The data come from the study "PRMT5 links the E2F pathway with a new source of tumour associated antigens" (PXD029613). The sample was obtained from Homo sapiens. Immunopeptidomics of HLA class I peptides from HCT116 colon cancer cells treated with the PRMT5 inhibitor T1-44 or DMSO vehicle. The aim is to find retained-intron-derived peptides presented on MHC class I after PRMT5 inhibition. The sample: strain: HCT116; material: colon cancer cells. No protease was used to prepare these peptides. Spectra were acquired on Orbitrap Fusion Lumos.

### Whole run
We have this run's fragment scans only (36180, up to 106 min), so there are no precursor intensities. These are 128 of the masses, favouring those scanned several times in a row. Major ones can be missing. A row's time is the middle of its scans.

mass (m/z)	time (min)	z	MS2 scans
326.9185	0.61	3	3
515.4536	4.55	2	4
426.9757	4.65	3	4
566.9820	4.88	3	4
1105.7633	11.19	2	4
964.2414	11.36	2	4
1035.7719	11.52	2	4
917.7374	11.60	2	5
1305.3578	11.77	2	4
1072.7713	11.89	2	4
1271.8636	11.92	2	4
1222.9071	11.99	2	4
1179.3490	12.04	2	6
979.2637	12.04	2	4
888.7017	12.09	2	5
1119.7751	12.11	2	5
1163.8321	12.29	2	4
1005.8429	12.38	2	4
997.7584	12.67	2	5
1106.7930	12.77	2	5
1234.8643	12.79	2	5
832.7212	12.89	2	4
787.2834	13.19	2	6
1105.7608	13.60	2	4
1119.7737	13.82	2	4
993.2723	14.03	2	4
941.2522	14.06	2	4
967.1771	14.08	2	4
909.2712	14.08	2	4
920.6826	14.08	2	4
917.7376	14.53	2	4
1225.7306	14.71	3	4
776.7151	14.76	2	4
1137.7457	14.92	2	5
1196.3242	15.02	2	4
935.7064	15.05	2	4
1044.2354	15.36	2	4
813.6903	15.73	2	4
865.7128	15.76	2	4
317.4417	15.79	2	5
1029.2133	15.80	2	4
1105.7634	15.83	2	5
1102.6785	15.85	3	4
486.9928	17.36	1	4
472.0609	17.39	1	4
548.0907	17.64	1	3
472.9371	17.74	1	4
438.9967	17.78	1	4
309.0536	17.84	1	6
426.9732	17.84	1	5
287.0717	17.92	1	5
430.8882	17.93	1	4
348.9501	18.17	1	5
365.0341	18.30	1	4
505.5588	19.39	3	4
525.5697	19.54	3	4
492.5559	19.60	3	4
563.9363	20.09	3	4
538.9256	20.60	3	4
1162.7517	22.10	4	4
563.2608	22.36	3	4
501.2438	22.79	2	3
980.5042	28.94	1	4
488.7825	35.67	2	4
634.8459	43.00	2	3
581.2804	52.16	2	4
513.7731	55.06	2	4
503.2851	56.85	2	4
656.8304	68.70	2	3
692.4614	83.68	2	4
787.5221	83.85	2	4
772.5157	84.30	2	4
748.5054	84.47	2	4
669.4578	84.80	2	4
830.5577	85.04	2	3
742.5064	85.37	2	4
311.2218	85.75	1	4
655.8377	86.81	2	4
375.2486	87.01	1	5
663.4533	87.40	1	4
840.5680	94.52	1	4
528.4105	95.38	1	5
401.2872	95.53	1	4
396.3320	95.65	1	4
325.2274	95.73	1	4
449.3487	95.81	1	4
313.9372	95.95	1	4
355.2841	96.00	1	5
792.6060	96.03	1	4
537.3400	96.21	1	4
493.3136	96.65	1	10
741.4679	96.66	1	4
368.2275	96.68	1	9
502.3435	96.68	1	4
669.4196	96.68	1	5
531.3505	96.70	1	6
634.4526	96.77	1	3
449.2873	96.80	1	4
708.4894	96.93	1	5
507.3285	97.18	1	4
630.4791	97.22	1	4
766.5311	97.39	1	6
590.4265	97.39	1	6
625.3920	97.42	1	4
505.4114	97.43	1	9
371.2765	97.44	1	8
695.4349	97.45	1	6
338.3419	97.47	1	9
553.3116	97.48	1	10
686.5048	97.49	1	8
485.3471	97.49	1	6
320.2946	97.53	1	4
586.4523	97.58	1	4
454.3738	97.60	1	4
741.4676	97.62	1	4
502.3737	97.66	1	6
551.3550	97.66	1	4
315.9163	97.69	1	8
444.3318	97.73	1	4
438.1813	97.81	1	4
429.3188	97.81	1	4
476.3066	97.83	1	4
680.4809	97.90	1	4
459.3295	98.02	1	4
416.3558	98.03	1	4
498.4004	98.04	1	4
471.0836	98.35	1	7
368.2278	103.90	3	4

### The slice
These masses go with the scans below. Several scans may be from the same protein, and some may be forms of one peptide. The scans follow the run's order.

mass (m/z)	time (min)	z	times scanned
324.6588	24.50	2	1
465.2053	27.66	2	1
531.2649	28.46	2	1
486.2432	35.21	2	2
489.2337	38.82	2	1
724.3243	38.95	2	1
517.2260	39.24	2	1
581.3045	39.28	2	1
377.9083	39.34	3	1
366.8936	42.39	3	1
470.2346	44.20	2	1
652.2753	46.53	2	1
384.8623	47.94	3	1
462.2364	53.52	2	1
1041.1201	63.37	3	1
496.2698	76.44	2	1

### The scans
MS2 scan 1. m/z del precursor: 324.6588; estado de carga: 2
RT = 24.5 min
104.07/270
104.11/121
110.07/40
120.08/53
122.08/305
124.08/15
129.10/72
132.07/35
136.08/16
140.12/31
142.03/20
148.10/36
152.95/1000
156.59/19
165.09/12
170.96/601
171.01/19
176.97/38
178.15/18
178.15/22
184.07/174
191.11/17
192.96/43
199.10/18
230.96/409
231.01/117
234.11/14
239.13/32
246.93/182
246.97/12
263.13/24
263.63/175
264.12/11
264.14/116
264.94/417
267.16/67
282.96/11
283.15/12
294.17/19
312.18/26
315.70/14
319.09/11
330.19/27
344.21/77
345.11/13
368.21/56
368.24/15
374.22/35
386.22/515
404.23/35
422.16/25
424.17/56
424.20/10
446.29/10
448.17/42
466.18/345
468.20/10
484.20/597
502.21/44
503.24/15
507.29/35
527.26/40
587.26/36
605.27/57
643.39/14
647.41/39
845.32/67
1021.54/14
Peaks accounted for: none made
Proposed peptide: no peptide assigned

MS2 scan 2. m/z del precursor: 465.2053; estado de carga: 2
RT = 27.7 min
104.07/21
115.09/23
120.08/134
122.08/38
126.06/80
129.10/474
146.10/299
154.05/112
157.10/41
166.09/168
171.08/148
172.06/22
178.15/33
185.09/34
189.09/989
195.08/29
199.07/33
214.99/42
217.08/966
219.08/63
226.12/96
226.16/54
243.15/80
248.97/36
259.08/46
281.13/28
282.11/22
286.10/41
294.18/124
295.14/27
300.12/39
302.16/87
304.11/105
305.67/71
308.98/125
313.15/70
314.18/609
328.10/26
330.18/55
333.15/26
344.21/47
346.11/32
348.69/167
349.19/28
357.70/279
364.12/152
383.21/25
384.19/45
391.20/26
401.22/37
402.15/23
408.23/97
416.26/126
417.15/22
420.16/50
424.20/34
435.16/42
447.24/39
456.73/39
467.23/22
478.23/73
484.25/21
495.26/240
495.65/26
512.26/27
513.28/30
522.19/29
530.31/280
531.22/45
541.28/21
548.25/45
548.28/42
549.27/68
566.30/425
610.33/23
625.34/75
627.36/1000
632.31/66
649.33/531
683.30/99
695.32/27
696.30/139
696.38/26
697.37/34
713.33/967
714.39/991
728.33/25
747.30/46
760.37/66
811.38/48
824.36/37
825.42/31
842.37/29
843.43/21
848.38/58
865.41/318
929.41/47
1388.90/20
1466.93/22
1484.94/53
Peaks accounted for: immonium F at 120.08 | y1+ at 166.09 | a2+ at 189.09 | b2-H2O+ at 199.07 | b2+ at 217.08 | y2+ at 294.18 | b3-CH4SO+ at 300.12 | int(SNK) at 330.18 | b3-H2O+ at 346.11 | b3+ at 364.12 | y3-NH3+ at 391.20 | int(ASNK) at 401.22 | y3+ at 408.23 | b4-H2O+ at 417.15 | int(M(ox)ASN) at 420.16 | b4+ at 435.16 | y4-NH3+ at 478.23 | y4+ at 495.26 | b5+ at 522.19 | y5-H2O+ at 548.28 | y5-NH3+ at 549.27 | y5+ at 566.30 | y6-CH4SO+ at 649.33 | y6-H2O+ at 695.32 | y6-NH3+ at 696.30 | y6+ at 713.33 | b7-NH3+ at 747.30 | y7-H2O+ at 824.36 | y7+ at 842.37 | precursor+ at 929.41
Proposed peptide: SEM(ox)ASNKF (very high, 99%)
Protein: 3',5'-cyclic-AMP phosphodiesterase 4D (PDE4D, Q08499) (or a close relative)
Further peaks fit a co-eluting peptide: SESPNGRIA, 2+, precursor 465.74. Ions: b3+ at 304.11 | y4+ at 416.26 | y5+ at 530.31 | y6+ at 627.36 | y7+ at 714.39 | b7+ at 728.33 | y8+ at 843.43

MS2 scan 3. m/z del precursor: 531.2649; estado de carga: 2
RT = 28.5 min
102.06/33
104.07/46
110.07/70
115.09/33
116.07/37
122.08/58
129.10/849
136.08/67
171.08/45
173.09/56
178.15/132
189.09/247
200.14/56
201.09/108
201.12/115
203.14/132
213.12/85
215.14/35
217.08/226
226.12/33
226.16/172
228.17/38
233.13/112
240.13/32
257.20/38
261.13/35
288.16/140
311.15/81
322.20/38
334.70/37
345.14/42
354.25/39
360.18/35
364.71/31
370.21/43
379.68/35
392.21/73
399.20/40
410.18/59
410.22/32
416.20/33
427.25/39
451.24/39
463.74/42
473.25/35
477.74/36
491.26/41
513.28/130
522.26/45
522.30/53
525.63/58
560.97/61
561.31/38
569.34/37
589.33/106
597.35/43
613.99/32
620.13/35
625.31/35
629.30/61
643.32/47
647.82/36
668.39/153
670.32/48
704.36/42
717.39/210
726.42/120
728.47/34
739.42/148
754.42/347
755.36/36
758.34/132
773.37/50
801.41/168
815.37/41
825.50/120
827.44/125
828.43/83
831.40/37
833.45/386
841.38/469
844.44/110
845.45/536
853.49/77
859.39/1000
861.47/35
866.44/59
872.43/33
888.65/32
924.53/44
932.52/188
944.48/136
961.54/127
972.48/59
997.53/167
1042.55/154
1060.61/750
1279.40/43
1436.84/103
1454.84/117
Peaks accounted for: immonium E at 102.06 | a2+ at 189.09 | y2+ at 203.14 | b2+ at 217.08 | b3+ at 345.14 | b6++ at 379.68 | b8-H2O++ at 477.74 | precursor-H2O++ at 522.26 | y5+ at 589.33 | b5+ at 629.30 | y6+ at 717.39 | b6+ at 758.34 | y7-H2O+ at 827.44 | y7-NH3+ at 828.43 | a7+ at 831.40 | b7-H2O+ at 841.38 | y7+ at 845.45 | b7+ at 859.39 | a8+ at 944.48 | b8+ at 972.48
Proposed peptide: SEQQRETLA (very high, 99%)
Protein: Prefoldin subunit 6 (PFDN6, O15212)

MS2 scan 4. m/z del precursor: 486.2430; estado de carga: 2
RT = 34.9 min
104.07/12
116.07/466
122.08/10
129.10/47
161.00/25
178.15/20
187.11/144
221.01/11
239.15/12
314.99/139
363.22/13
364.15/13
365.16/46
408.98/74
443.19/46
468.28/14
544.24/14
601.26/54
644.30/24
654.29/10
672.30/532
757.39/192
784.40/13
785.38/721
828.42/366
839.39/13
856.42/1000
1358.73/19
Peaks accounted for: y1+ at 116.07 | y2+ at 187.11 | b4+ at 544.24 | b5+ at 601.26 | a6+ at 644.30 | b6-H2O+ at 654.29 | b6+ at 672.30 | a7+ at 757.39 | b7+ at 785.38 | a8+ at 828.42 | b8-NH3+ at 839.39 | b8+ at 856.42
Proposed peptide: REEEGALAP (very high, 99%)
Protein: AP-1 complex subunit mu-2 (AP1M2, Q9Y6Q5)

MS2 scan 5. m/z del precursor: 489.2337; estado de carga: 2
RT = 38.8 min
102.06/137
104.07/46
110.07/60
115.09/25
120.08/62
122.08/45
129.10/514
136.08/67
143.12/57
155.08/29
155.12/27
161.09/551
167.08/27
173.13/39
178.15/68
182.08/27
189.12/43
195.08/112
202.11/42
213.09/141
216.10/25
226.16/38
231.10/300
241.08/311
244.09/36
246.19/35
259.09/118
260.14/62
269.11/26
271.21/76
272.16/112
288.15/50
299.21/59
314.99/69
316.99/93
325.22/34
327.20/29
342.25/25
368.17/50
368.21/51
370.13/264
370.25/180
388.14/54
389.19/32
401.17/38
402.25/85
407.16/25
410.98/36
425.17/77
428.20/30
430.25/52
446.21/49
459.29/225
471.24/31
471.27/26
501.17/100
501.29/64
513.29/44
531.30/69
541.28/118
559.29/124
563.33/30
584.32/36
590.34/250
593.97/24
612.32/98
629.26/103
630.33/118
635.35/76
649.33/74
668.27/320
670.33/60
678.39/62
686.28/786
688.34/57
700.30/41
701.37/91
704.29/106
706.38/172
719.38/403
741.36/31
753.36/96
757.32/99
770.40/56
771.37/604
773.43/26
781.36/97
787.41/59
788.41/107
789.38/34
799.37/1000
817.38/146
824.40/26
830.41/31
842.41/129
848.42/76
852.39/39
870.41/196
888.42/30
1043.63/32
Peaks accounted for: a1+ at 102.06 | y2+ at 161.09 | a2+ at 231.10 | b2-H2O+ at 241.08 | b2+ at 259.09 | int(MK) at 260.14 | int(KGI) at 299.21 | b3-H2O+ at 370.13 | int(KGIA) at 370.25 | b3+ at 388.14 | int(EMK) at 389.19 | int(MKGI) at 430.25 | int(EMKG) at 446.21 | y5+ at 459.29 | b4-H2O+ at 501.17 | y6+ at 590.34 | b5-H2O+ at 629.26 | b6-H2O+ at 686.28 | y7-H2O+ at 701.37 | b6+ at 704.29 | y7+ at 719.38 | a7+ at 789.38 | b7-H2O+ at 799.37 | b7+ at 817.38 | y8-H2O+ at 830.41 | y8+ at 848.42 | b8-H2O+ at 870.41 | b8+ at 888.42
Proposed peptide: EEEMKGIAA (very high, 99%)
Protein: Acid ceramidase (ASAH1, Q13510)

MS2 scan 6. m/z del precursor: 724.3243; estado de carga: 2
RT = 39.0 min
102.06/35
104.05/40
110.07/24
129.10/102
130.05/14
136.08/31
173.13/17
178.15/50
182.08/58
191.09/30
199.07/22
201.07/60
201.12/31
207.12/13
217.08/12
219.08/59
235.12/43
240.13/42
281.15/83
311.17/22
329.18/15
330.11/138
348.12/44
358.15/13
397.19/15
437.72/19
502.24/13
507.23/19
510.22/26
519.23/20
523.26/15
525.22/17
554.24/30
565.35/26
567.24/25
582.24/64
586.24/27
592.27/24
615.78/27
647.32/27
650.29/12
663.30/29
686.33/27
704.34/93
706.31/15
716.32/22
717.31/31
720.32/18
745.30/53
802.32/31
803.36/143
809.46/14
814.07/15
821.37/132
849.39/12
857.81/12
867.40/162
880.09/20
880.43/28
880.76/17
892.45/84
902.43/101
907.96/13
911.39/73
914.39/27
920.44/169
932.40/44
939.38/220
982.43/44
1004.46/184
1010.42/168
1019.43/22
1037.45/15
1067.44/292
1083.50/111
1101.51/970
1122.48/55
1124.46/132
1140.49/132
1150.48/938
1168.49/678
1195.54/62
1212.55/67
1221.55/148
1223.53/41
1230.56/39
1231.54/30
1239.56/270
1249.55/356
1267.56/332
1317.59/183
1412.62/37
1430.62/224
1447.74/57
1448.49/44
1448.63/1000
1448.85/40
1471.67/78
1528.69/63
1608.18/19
Peaks accounted for: immonium E at 102.06 | immonium M at 104.05 | immonium H at 110.07 | immonium Y at 136.08 | a2+ at 191.09 | b2-H2O+ at 201.07 | b2+ at 219.08 | int(AGTV) at 329.18 | b3-H2O+ at 330.11 | b3+ at 348.12 | int(HYG) at 358.15 | y9++ at 502.24 | b10-H2O++ at 525.22 | a5+ at 554.24 | b5+ at 582.24 | int(PHYGH) at 592.27 | int(PHYGHA) at 663.30 | a6+ at 717.31 | b6+ at 745.30 | b7+ at 802.32 | a8+ at 911.39 | b8+ at 939.38 | a9+ at 982.43 | b9+ at 1010.42 | b10+ at 1067.44 | a11+ at 1140.49 | b11-H2O+ at 1150.48 | b11+ at 1168.49 | a12+ at 1239.56 | b12-H2O+ at 1249.55 | b12+ at 1267.56
Proposed peptide: MSEPHYGHAGTVY-(amid) (very high, 99%)
Protein: Kelch-like protein 9 (KLHL9, Q9P2J3) (or a close relative)

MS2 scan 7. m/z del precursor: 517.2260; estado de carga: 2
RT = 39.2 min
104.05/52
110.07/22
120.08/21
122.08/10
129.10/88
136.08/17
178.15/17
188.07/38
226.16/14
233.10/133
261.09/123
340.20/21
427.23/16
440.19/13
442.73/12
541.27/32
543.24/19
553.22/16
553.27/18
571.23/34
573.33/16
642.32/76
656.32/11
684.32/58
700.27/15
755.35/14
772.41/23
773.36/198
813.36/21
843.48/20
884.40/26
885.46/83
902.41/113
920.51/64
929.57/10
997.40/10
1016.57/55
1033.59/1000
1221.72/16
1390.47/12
Peaks accounted for: immonium M at 104.05 | immonium H at 110.07 | a2+ at 233.10 | b2+ at 261.09 | y3+ at 340.20 | y4+ at 427.23 | int(TNSH) at 440.19 | y5+ at 541.27 | y6+ at 642.32 | y7-H2O+ at 755.35 | y7+ at 773.36 | y8-H2O+ at 884.40 | y8+ at 902.41
Proposed peptide: MEMTNSHLA (very high, 99%)
Protein: Leucine-rich repeat flightless-interacting protein 2 (LRRFIP2, Q9Y608)

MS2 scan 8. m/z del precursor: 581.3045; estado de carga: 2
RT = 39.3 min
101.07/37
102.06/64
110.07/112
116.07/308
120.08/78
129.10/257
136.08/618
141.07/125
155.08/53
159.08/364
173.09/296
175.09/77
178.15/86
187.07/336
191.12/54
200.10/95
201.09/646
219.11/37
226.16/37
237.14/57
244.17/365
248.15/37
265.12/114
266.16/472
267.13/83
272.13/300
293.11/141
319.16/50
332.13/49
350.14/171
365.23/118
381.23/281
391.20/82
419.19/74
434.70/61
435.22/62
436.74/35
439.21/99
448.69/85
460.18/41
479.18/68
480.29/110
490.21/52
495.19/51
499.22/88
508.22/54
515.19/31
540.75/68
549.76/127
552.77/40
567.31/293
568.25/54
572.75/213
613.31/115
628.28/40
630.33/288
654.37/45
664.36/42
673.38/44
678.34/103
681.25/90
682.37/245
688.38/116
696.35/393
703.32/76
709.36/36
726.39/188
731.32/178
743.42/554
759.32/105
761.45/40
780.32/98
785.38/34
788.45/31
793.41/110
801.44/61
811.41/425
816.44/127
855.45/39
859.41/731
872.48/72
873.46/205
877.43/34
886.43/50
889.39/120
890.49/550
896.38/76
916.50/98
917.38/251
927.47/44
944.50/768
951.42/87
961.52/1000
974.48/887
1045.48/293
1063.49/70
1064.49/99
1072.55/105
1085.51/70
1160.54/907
Peaks accounted for: immonium Q at 101.07 | immonium E at 102.06 | immonium F at 120.08 | a2+ at 173.09 | y2-H2O+ at 200.10 | b2+ at 201.09 | b3+ at 272.13 | a4+ at 391.20 | b4+ at 419.19 | y5-NH3+ at 613.31 | y5+ at 630.33 | b6+ at 688.38 | y6-NH3+ at 726.39 | y6+ at 743.42 | a7+ at 788.45 | b7+ at 816.44 | y7-NH3+ at 873.46 | y7+ at 890.49 | a8+ at 916.50 | b8-NH3+ at 927.47 | b8+ at 944.50 | y8+ at 961.52 | b9+ at 1072.55
Proposed peptide: AEAFLRQQQA (very high, 99%)
Protein: Ribosome biogenesis protein BMS1 homolog (BMS1, Q14692)
Further peaks fit a co-eluting peptide: M(ox)ETHIMHTF, 2+, precursor 581.75. Ions: y2+ at 267.13 | b4+ at 515.19 | b5+ at 628.28 | b6+ at 759.32 | y6+ at 785.38 | y7+ at 886.43 | b7+ at 896.38

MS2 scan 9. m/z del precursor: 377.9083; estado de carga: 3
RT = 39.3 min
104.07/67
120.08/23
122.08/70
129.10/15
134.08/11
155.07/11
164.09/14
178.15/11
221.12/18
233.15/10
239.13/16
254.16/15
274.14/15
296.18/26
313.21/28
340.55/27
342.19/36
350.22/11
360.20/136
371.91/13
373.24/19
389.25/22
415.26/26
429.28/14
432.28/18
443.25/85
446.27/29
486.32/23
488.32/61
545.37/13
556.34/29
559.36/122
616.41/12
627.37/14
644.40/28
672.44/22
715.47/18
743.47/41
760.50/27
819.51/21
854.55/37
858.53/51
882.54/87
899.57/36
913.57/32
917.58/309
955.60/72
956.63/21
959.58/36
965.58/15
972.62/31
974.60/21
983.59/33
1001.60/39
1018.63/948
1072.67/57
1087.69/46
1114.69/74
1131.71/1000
Peaks accounted for: immonium F at 120.08 | y2+ at 233.15 | b2-NH3+ at 296.18 | b2+ at 313.21 | precursor-H2O+++ at 371.91 | y3+ at 389.25 | a3+ at 432.28 | b3-NH3+ at 443.25 | y4+ at 488.32 | b4-NH3+ at 556.34 | y5+ at 559.36 | a5+ at 616.41 | b5-NH3+ at 627.37 | b5+ at 644.40 | y6+ at 672.44 | a6+ at 715.47 | b6+ at 743.47 | y7+ at 819.51 | b7-NH3+ at 882.54 | b7+ at 899.57 | b8-NH3+ at 983.59 | precursor+ at 1131.71
Proposed peptide: RRFLAVRTL (very high, 99%)
Protein: Putative protein N-methyltransferase FAM86B1 (FAM86B1, Q8N7N1) (or a close relative)

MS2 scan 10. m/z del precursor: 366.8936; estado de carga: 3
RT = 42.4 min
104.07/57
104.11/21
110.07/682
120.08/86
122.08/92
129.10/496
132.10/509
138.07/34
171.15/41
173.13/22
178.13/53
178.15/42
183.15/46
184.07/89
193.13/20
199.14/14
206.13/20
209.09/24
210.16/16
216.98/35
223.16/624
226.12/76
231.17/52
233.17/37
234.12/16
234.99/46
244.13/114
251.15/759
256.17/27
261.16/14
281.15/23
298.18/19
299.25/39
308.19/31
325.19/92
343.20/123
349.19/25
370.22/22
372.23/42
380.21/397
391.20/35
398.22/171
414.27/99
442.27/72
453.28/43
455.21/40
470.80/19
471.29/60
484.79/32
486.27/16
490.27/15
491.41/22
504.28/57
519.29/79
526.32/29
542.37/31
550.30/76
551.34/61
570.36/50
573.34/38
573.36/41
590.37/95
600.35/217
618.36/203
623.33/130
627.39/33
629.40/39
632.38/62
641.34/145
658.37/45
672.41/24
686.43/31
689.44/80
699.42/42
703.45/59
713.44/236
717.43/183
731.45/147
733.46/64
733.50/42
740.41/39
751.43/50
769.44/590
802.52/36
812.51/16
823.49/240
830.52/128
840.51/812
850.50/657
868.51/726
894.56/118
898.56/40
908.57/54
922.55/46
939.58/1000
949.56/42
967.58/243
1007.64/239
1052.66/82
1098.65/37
Peaks accounted for: immonium H at 110.07 | immonium F at 120.08 | y1+ at 132.10 | int(VV-CO) at 171.15 | int(VV) at 199.14 | a2+ at 223.16 | y2+ at 231.17 | int(LF-CO) at 233.17 | int(KD) at 244.13 | b2+ at 251.15 | int(LF) at 261.16 | int(DKV) at 343.20 | a3+ at 370.22 | int(KDK) at 372.23 | b3-H2O+ at 380.21 | int(FKD) at 391.20 | b3+ at 398.22 | int(DKVV) at 442.27 | int(KDKV) at 471.29 | int(LFKD) at 504.28 | int(FKDK) at 519.29 | b4+ at 526.32 | y5+ at 573.36 | b5-H2O+ at 623.33 | b5+ at 641.34 | b6-H2O+ at 751.43 | b6+ at 769.44 | y7-H2O+ at 830.52 | a7+ at 840.51 | b7-H2O+ at 850.50 | b7+ at 868.51 | a8+ at 939.58 | b8-H2O+ at 949.56 | b8+ at 967.58
Proposed peptide: HLFKDKVVL (high, 90%) / HIFKDKVVL (very low, 10%)
Protein: Protein arginine N-methyltransferase 1 (PRMT1, Q99873) (or a close relative)

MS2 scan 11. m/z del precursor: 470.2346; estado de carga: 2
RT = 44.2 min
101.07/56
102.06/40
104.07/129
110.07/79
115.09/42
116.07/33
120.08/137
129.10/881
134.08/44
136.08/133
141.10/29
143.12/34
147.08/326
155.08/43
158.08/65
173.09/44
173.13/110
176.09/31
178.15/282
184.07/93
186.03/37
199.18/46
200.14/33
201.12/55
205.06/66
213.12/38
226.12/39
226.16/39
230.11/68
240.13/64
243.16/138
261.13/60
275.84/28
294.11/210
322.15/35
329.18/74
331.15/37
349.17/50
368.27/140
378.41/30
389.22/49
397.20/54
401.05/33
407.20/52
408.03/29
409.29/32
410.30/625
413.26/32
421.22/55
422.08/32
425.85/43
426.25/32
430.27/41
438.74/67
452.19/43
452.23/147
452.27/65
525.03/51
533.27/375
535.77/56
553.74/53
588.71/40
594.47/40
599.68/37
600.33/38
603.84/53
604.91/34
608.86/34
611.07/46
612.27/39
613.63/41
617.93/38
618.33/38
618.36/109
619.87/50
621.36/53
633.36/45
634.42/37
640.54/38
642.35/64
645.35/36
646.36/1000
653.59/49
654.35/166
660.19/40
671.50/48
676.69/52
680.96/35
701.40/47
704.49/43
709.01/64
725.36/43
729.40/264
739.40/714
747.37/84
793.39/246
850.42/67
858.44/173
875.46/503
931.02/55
Peaks accounted for: immonium E at 102.06 | immonium F at 120.08 | y2+ at 147.08 | y3-CH4SO+ at 230.11 | b2-H2O+ at 240.13 | y3+ at 294.11 | b3+ at 329.18 | int(AGFL) at 389.22 | b7++ at 397.20 | y4+ at 407.20 | b5+ at 533.27 | y7-CH4SO+ at 618.33 | a6+ at 618.36 | b6+ at 646.36 | b7-CH4SO+ at 729.40 | y8-CH4SO+ at 747.37 | b7+ at 793.39 | b8+ at 850.42
Proposed peptide: KEAGFLM(ox)GA (very high, 99%)
Protein: Calpain-15 (CAPN15, O75808)

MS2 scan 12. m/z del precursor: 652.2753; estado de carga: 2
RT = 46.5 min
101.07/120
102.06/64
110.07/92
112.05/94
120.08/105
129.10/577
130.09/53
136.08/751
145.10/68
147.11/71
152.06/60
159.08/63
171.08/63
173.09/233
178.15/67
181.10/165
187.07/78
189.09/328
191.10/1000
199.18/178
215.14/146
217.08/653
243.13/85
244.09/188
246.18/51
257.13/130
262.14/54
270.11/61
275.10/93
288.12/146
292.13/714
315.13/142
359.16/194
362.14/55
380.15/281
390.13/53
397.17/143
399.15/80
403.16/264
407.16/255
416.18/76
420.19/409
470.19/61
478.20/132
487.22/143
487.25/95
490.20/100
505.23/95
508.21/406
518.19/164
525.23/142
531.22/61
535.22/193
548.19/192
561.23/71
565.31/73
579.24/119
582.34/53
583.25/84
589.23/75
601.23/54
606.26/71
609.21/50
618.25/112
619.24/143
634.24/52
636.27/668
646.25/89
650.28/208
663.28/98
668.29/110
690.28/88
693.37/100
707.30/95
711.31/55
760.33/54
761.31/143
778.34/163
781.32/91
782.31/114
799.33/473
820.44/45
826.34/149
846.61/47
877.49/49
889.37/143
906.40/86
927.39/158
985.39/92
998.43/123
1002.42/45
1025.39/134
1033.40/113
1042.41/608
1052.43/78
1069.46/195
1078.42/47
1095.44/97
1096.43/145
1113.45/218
Peaks accounted for: immonium Q at 101.07 | immonium E at 102.06 | immonium Y at 136.08 | int(DA-CO) at 159.08 | y2-H2O+ at 173.09 | int(DA) at 187.07 | a2+ at 189.09 | y2+ at 191.10 | b2+ at 217.08 | int(QD) at 244.09 | int(QQ) at 257.13 | y3+ at 262.14 | int(DAT-H2O) at 270.11 | int(DAT) at 288.12 | int(YQ) at 292.13 | int(QDA) at 315.13 | y4-H2O+ at 359.16 | b3-H2O+ at 362.14 | b3+ at 380.15 | int(YQD) at 407.16 | int(QDAT) at 416.18 | int(YQQ) at 420.19 | int(YQDA) at 478.20 | y5-H2O+ at 487.22 | b4-H2O+ at 490.20 | y5+ at 505.23 | b4+ at 508.21 | int(QYQD) at 535.22 | int(YQQY) at 583.25 | b5-H2O+ at 618.25 | b5-NH3+ at 619.24 | b5+ at 636.27 | y6-H2O+ at 650.28 | y6+ at 668.29 | y7-H2O+ at 778.34 | b6-H2O+ at 781.32 | b6-NH3+ at 782.31 | b6+ at 799.33 | y8-H2O+ at 906.40 | b7+ at 927.39 | b8-NH3+ at 1025.39 | b8+ at 1042.41 | y9-H2O+ at 1069.46 | b9-H2O+ at 1095.44 | b9-NH3+ at 1096.43 | b9+ at 1113.45
Proposed peptide: SEYQQYQDATA (very high, 99%)
Protein: Tubulin beta chain (TUBB, P07437) (or a close relative)

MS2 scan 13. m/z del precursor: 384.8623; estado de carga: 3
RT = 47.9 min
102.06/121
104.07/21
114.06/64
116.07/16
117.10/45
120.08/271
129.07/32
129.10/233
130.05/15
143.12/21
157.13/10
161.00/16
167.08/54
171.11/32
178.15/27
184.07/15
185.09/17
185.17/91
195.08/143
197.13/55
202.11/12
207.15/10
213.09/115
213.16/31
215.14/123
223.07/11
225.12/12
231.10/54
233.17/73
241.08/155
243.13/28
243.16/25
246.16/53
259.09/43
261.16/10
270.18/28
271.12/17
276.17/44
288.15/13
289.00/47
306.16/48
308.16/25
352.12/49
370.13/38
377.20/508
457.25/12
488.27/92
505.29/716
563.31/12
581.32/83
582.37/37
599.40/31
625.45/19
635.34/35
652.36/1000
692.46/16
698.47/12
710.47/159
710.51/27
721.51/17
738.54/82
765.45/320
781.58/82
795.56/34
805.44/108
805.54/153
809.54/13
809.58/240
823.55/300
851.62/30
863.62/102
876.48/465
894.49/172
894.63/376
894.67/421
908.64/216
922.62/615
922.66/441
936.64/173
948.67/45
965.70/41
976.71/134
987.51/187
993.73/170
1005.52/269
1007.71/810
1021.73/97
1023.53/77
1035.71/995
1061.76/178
Peaks accounted for: a1+ at 102.06 | immonium F at 120.08 | a2+ at 231.10 | b2-H2O+ at 241.08 | y2+ at 246.16 | b2+ at 259.09 | b3-H2O+ at 370.13 | y3+ at 377.20 | y4-NH3+ at 488.27 | y4+ at 505.29 | int(FKMR) at 563.31 | y5-NH3+ at 635.34 | y5+ at 652.36 | y6+ at 765.45 | y7-H2O+ at 876.48 | y7+ at 894.49 | y8-H2O+ at 1005.52 | y8+ at 1023.53
Proposed peptide: EEELFKMRA (very high, 99%)
Protein: Ran-specific GTPase-activating protein (RANBP1, P43487)

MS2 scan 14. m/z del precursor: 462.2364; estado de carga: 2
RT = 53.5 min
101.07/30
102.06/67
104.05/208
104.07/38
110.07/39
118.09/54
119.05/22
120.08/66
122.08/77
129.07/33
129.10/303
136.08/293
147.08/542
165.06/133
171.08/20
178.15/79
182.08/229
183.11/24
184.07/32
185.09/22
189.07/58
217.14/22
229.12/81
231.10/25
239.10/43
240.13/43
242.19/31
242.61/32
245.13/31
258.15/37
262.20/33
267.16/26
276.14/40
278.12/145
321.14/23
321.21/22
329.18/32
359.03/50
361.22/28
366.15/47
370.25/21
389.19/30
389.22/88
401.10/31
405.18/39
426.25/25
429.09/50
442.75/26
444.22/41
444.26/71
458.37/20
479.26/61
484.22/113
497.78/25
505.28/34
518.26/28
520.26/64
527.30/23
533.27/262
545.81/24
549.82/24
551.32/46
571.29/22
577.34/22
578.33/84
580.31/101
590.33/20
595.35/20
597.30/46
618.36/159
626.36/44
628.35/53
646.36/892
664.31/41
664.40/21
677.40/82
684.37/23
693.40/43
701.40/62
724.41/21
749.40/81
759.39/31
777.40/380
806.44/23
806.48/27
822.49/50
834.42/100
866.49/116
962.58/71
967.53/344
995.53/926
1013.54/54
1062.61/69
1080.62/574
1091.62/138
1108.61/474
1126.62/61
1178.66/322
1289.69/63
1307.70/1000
Compared with scan 11, this peptide measures about 16.00 Da lighter. Recurring here: scan 11's b3+, b5+, b6+ and y2+. Moved by the same mass: that scan's b7+ to 777.40, b8+ to 834.42, y3+ to 278.12.
Peaks accounted for: immonium E at 102.06 | immonium M at 104.05 | immonium F at 120.08 | y2-H2O+ at 129.07 | y2+ at 147.08 | b4-NH3++ at 185.09 | b2-H2O+ at 240.13 | b2+ at 258.15 | int(AGF) at 276.14 | y3+ at 278.12 | b3+ at 329.18 | int(AGFL) at 389.22 | int(EAGF) at 405.18 | a5+ at 505.28 | b5+ at 533.27 | a6+ at 618.36 | b6-H2O+ at 628.35 | b6+ at 646.36 | a7+ at 749.40 | b7-H2O+ at 759.39 | b7+ at 777.40 | b8+ at 834.42
Proposed peptide: KEAGFLMGA (very high, 99%)
Protein: Calpain-15 (CAPN15, O75808)

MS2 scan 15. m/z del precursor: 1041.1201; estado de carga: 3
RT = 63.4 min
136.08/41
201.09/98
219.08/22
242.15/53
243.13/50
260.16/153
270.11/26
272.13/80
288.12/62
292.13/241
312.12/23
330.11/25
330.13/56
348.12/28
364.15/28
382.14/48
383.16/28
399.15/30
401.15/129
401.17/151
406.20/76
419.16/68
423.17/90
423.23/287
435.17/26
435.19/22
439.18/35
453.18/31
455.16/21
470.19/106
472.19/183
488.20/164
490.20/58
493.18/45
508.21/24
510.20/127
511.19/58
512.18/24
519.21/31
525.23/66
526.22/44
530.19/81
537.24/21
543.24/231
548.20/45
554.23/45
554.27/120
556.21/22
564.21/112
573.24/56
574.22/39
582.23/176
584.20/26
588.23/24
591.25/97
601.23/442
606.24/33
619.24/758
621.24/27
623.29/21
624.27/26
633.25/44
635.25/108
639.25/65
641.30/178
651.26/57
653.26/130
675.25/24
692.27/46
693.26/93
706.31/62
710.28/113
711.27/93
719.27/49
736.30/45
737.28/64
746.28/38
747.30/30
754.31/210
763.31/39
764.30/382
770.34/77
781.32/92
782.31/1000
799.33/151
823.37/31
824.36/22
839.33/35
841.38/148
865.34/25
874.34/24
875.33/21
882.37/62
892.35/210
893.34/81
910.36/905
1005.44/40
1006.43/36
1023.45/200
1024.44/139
Peaks accounted for: none made
Proposed peptide: no confident match

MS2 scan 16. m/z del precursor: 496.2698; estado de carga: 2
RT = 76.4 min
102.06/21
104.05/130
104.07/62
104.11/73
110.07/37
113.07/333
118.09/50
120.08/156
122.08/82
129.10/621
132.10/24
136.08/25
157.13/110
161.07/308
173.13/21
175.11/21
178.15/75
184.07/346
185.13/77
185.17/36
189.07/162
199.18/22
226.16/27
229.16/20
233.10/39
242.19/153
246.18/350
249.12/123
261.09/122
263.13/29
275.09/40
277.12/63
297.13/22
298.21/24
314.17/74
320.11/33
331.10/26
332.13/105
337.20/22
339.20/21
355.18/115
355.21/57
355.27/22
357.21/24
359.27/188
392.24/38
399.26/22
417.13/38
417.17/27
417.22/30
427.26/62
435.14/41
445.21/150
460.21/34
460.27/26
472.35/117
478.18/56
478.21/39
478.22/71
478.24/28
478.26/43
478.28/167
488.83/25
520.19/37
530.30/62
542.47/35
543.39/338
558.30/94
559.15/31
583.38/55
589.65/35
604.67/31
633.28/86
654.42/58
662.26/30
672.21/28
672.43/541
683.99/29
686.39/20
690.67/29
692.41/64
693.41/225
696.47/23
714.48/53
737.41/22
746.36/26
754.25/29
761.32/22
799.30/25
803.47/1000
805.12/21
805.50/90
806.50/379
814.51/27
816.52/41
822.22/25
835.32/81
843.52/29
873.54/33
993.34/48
Peaks accounted for: immonium E at 102.06 | immonium M at 104.05 | y1+ at 118.09 | a2+ at 161.07 | b2+ at 189.07 | y2-NH3+ at 229.16 | y2+ at 246.18 | int(EAL) at 314.17 | b3+ at 320.11 | int(MEA) at 332.13 | int(LLK) at 355.27 | y3+ at 359.27 | int(EALL) at 427.26 | int(MEAL) at 445.21 | y4+ at 472.35 | b5+ at 520.19 | y5+ at 543.39 | b6+ at 633.28 | y6-H2O+ at 654.42 | y6+ at 672.43 | b7+ at 746.36 | y7+ at 803.47
Proposed peptide: GMMEALLKV (very high, 99%)
Protein: E3 ubiquitin-protein ligase HUWE1 (HUWE1, Q7Z6Z7)
Further peaks fit a co-eluting peptide: ALITRIFGV, 2+, precursor 495.31. Ions: y2+ at 175.11 | b2+ at 185.13 | b3+ at 298.21 | b4+ at 399.26 | y6+ at 692.41 | y7+ at 805.50

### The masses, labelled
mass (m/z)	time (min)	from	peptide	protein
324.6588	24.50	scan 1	not assigned	-
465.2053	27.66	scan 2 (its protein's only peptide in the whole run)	SEM(ox)ASNKF	PDE4D (or a close relative) (rests on one peptide)
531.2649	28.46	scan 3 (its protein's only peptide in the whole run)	SEQQRETLA	PFDN6 (rests on one peptide)
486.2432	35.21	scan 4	REEEGALAP	AP1M2
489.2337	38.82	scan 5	EEEMKGIAA	ASAH1
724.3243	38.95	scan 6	MSEPHYGHAGTVY-(amid)	KLHL9 (or a close relative)
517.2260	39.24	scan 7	MEMTNSHLA	LRRFIP2
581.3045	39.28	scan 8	AEAFLRQQQA	BMS1
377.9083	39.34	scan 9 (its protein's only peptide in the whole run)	RRFLAVRTL	FAM86B1 (or a close relative) (rests on one peptide)
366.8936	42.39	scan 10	HLFKDKVVL	PRMT1 (or a close relative)
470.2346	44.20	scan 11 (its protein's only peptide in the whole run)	KEAGFLM(ox)GA	CAPN15 (rests on one peptide)
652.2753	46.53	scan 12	SEYQQYQDATA	TUBB (or a close relative)
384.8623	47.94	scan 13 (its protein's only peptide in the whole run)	EEELFKMRA	RANBP1 (rests on one peptide)
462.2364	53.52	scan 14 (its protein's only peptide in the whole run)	KEAGFLMGA	CAPN15 (rests on one peptide)
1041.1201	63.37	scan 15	not assigned	-
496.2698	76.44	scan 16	GMMEALLKV	HUWE1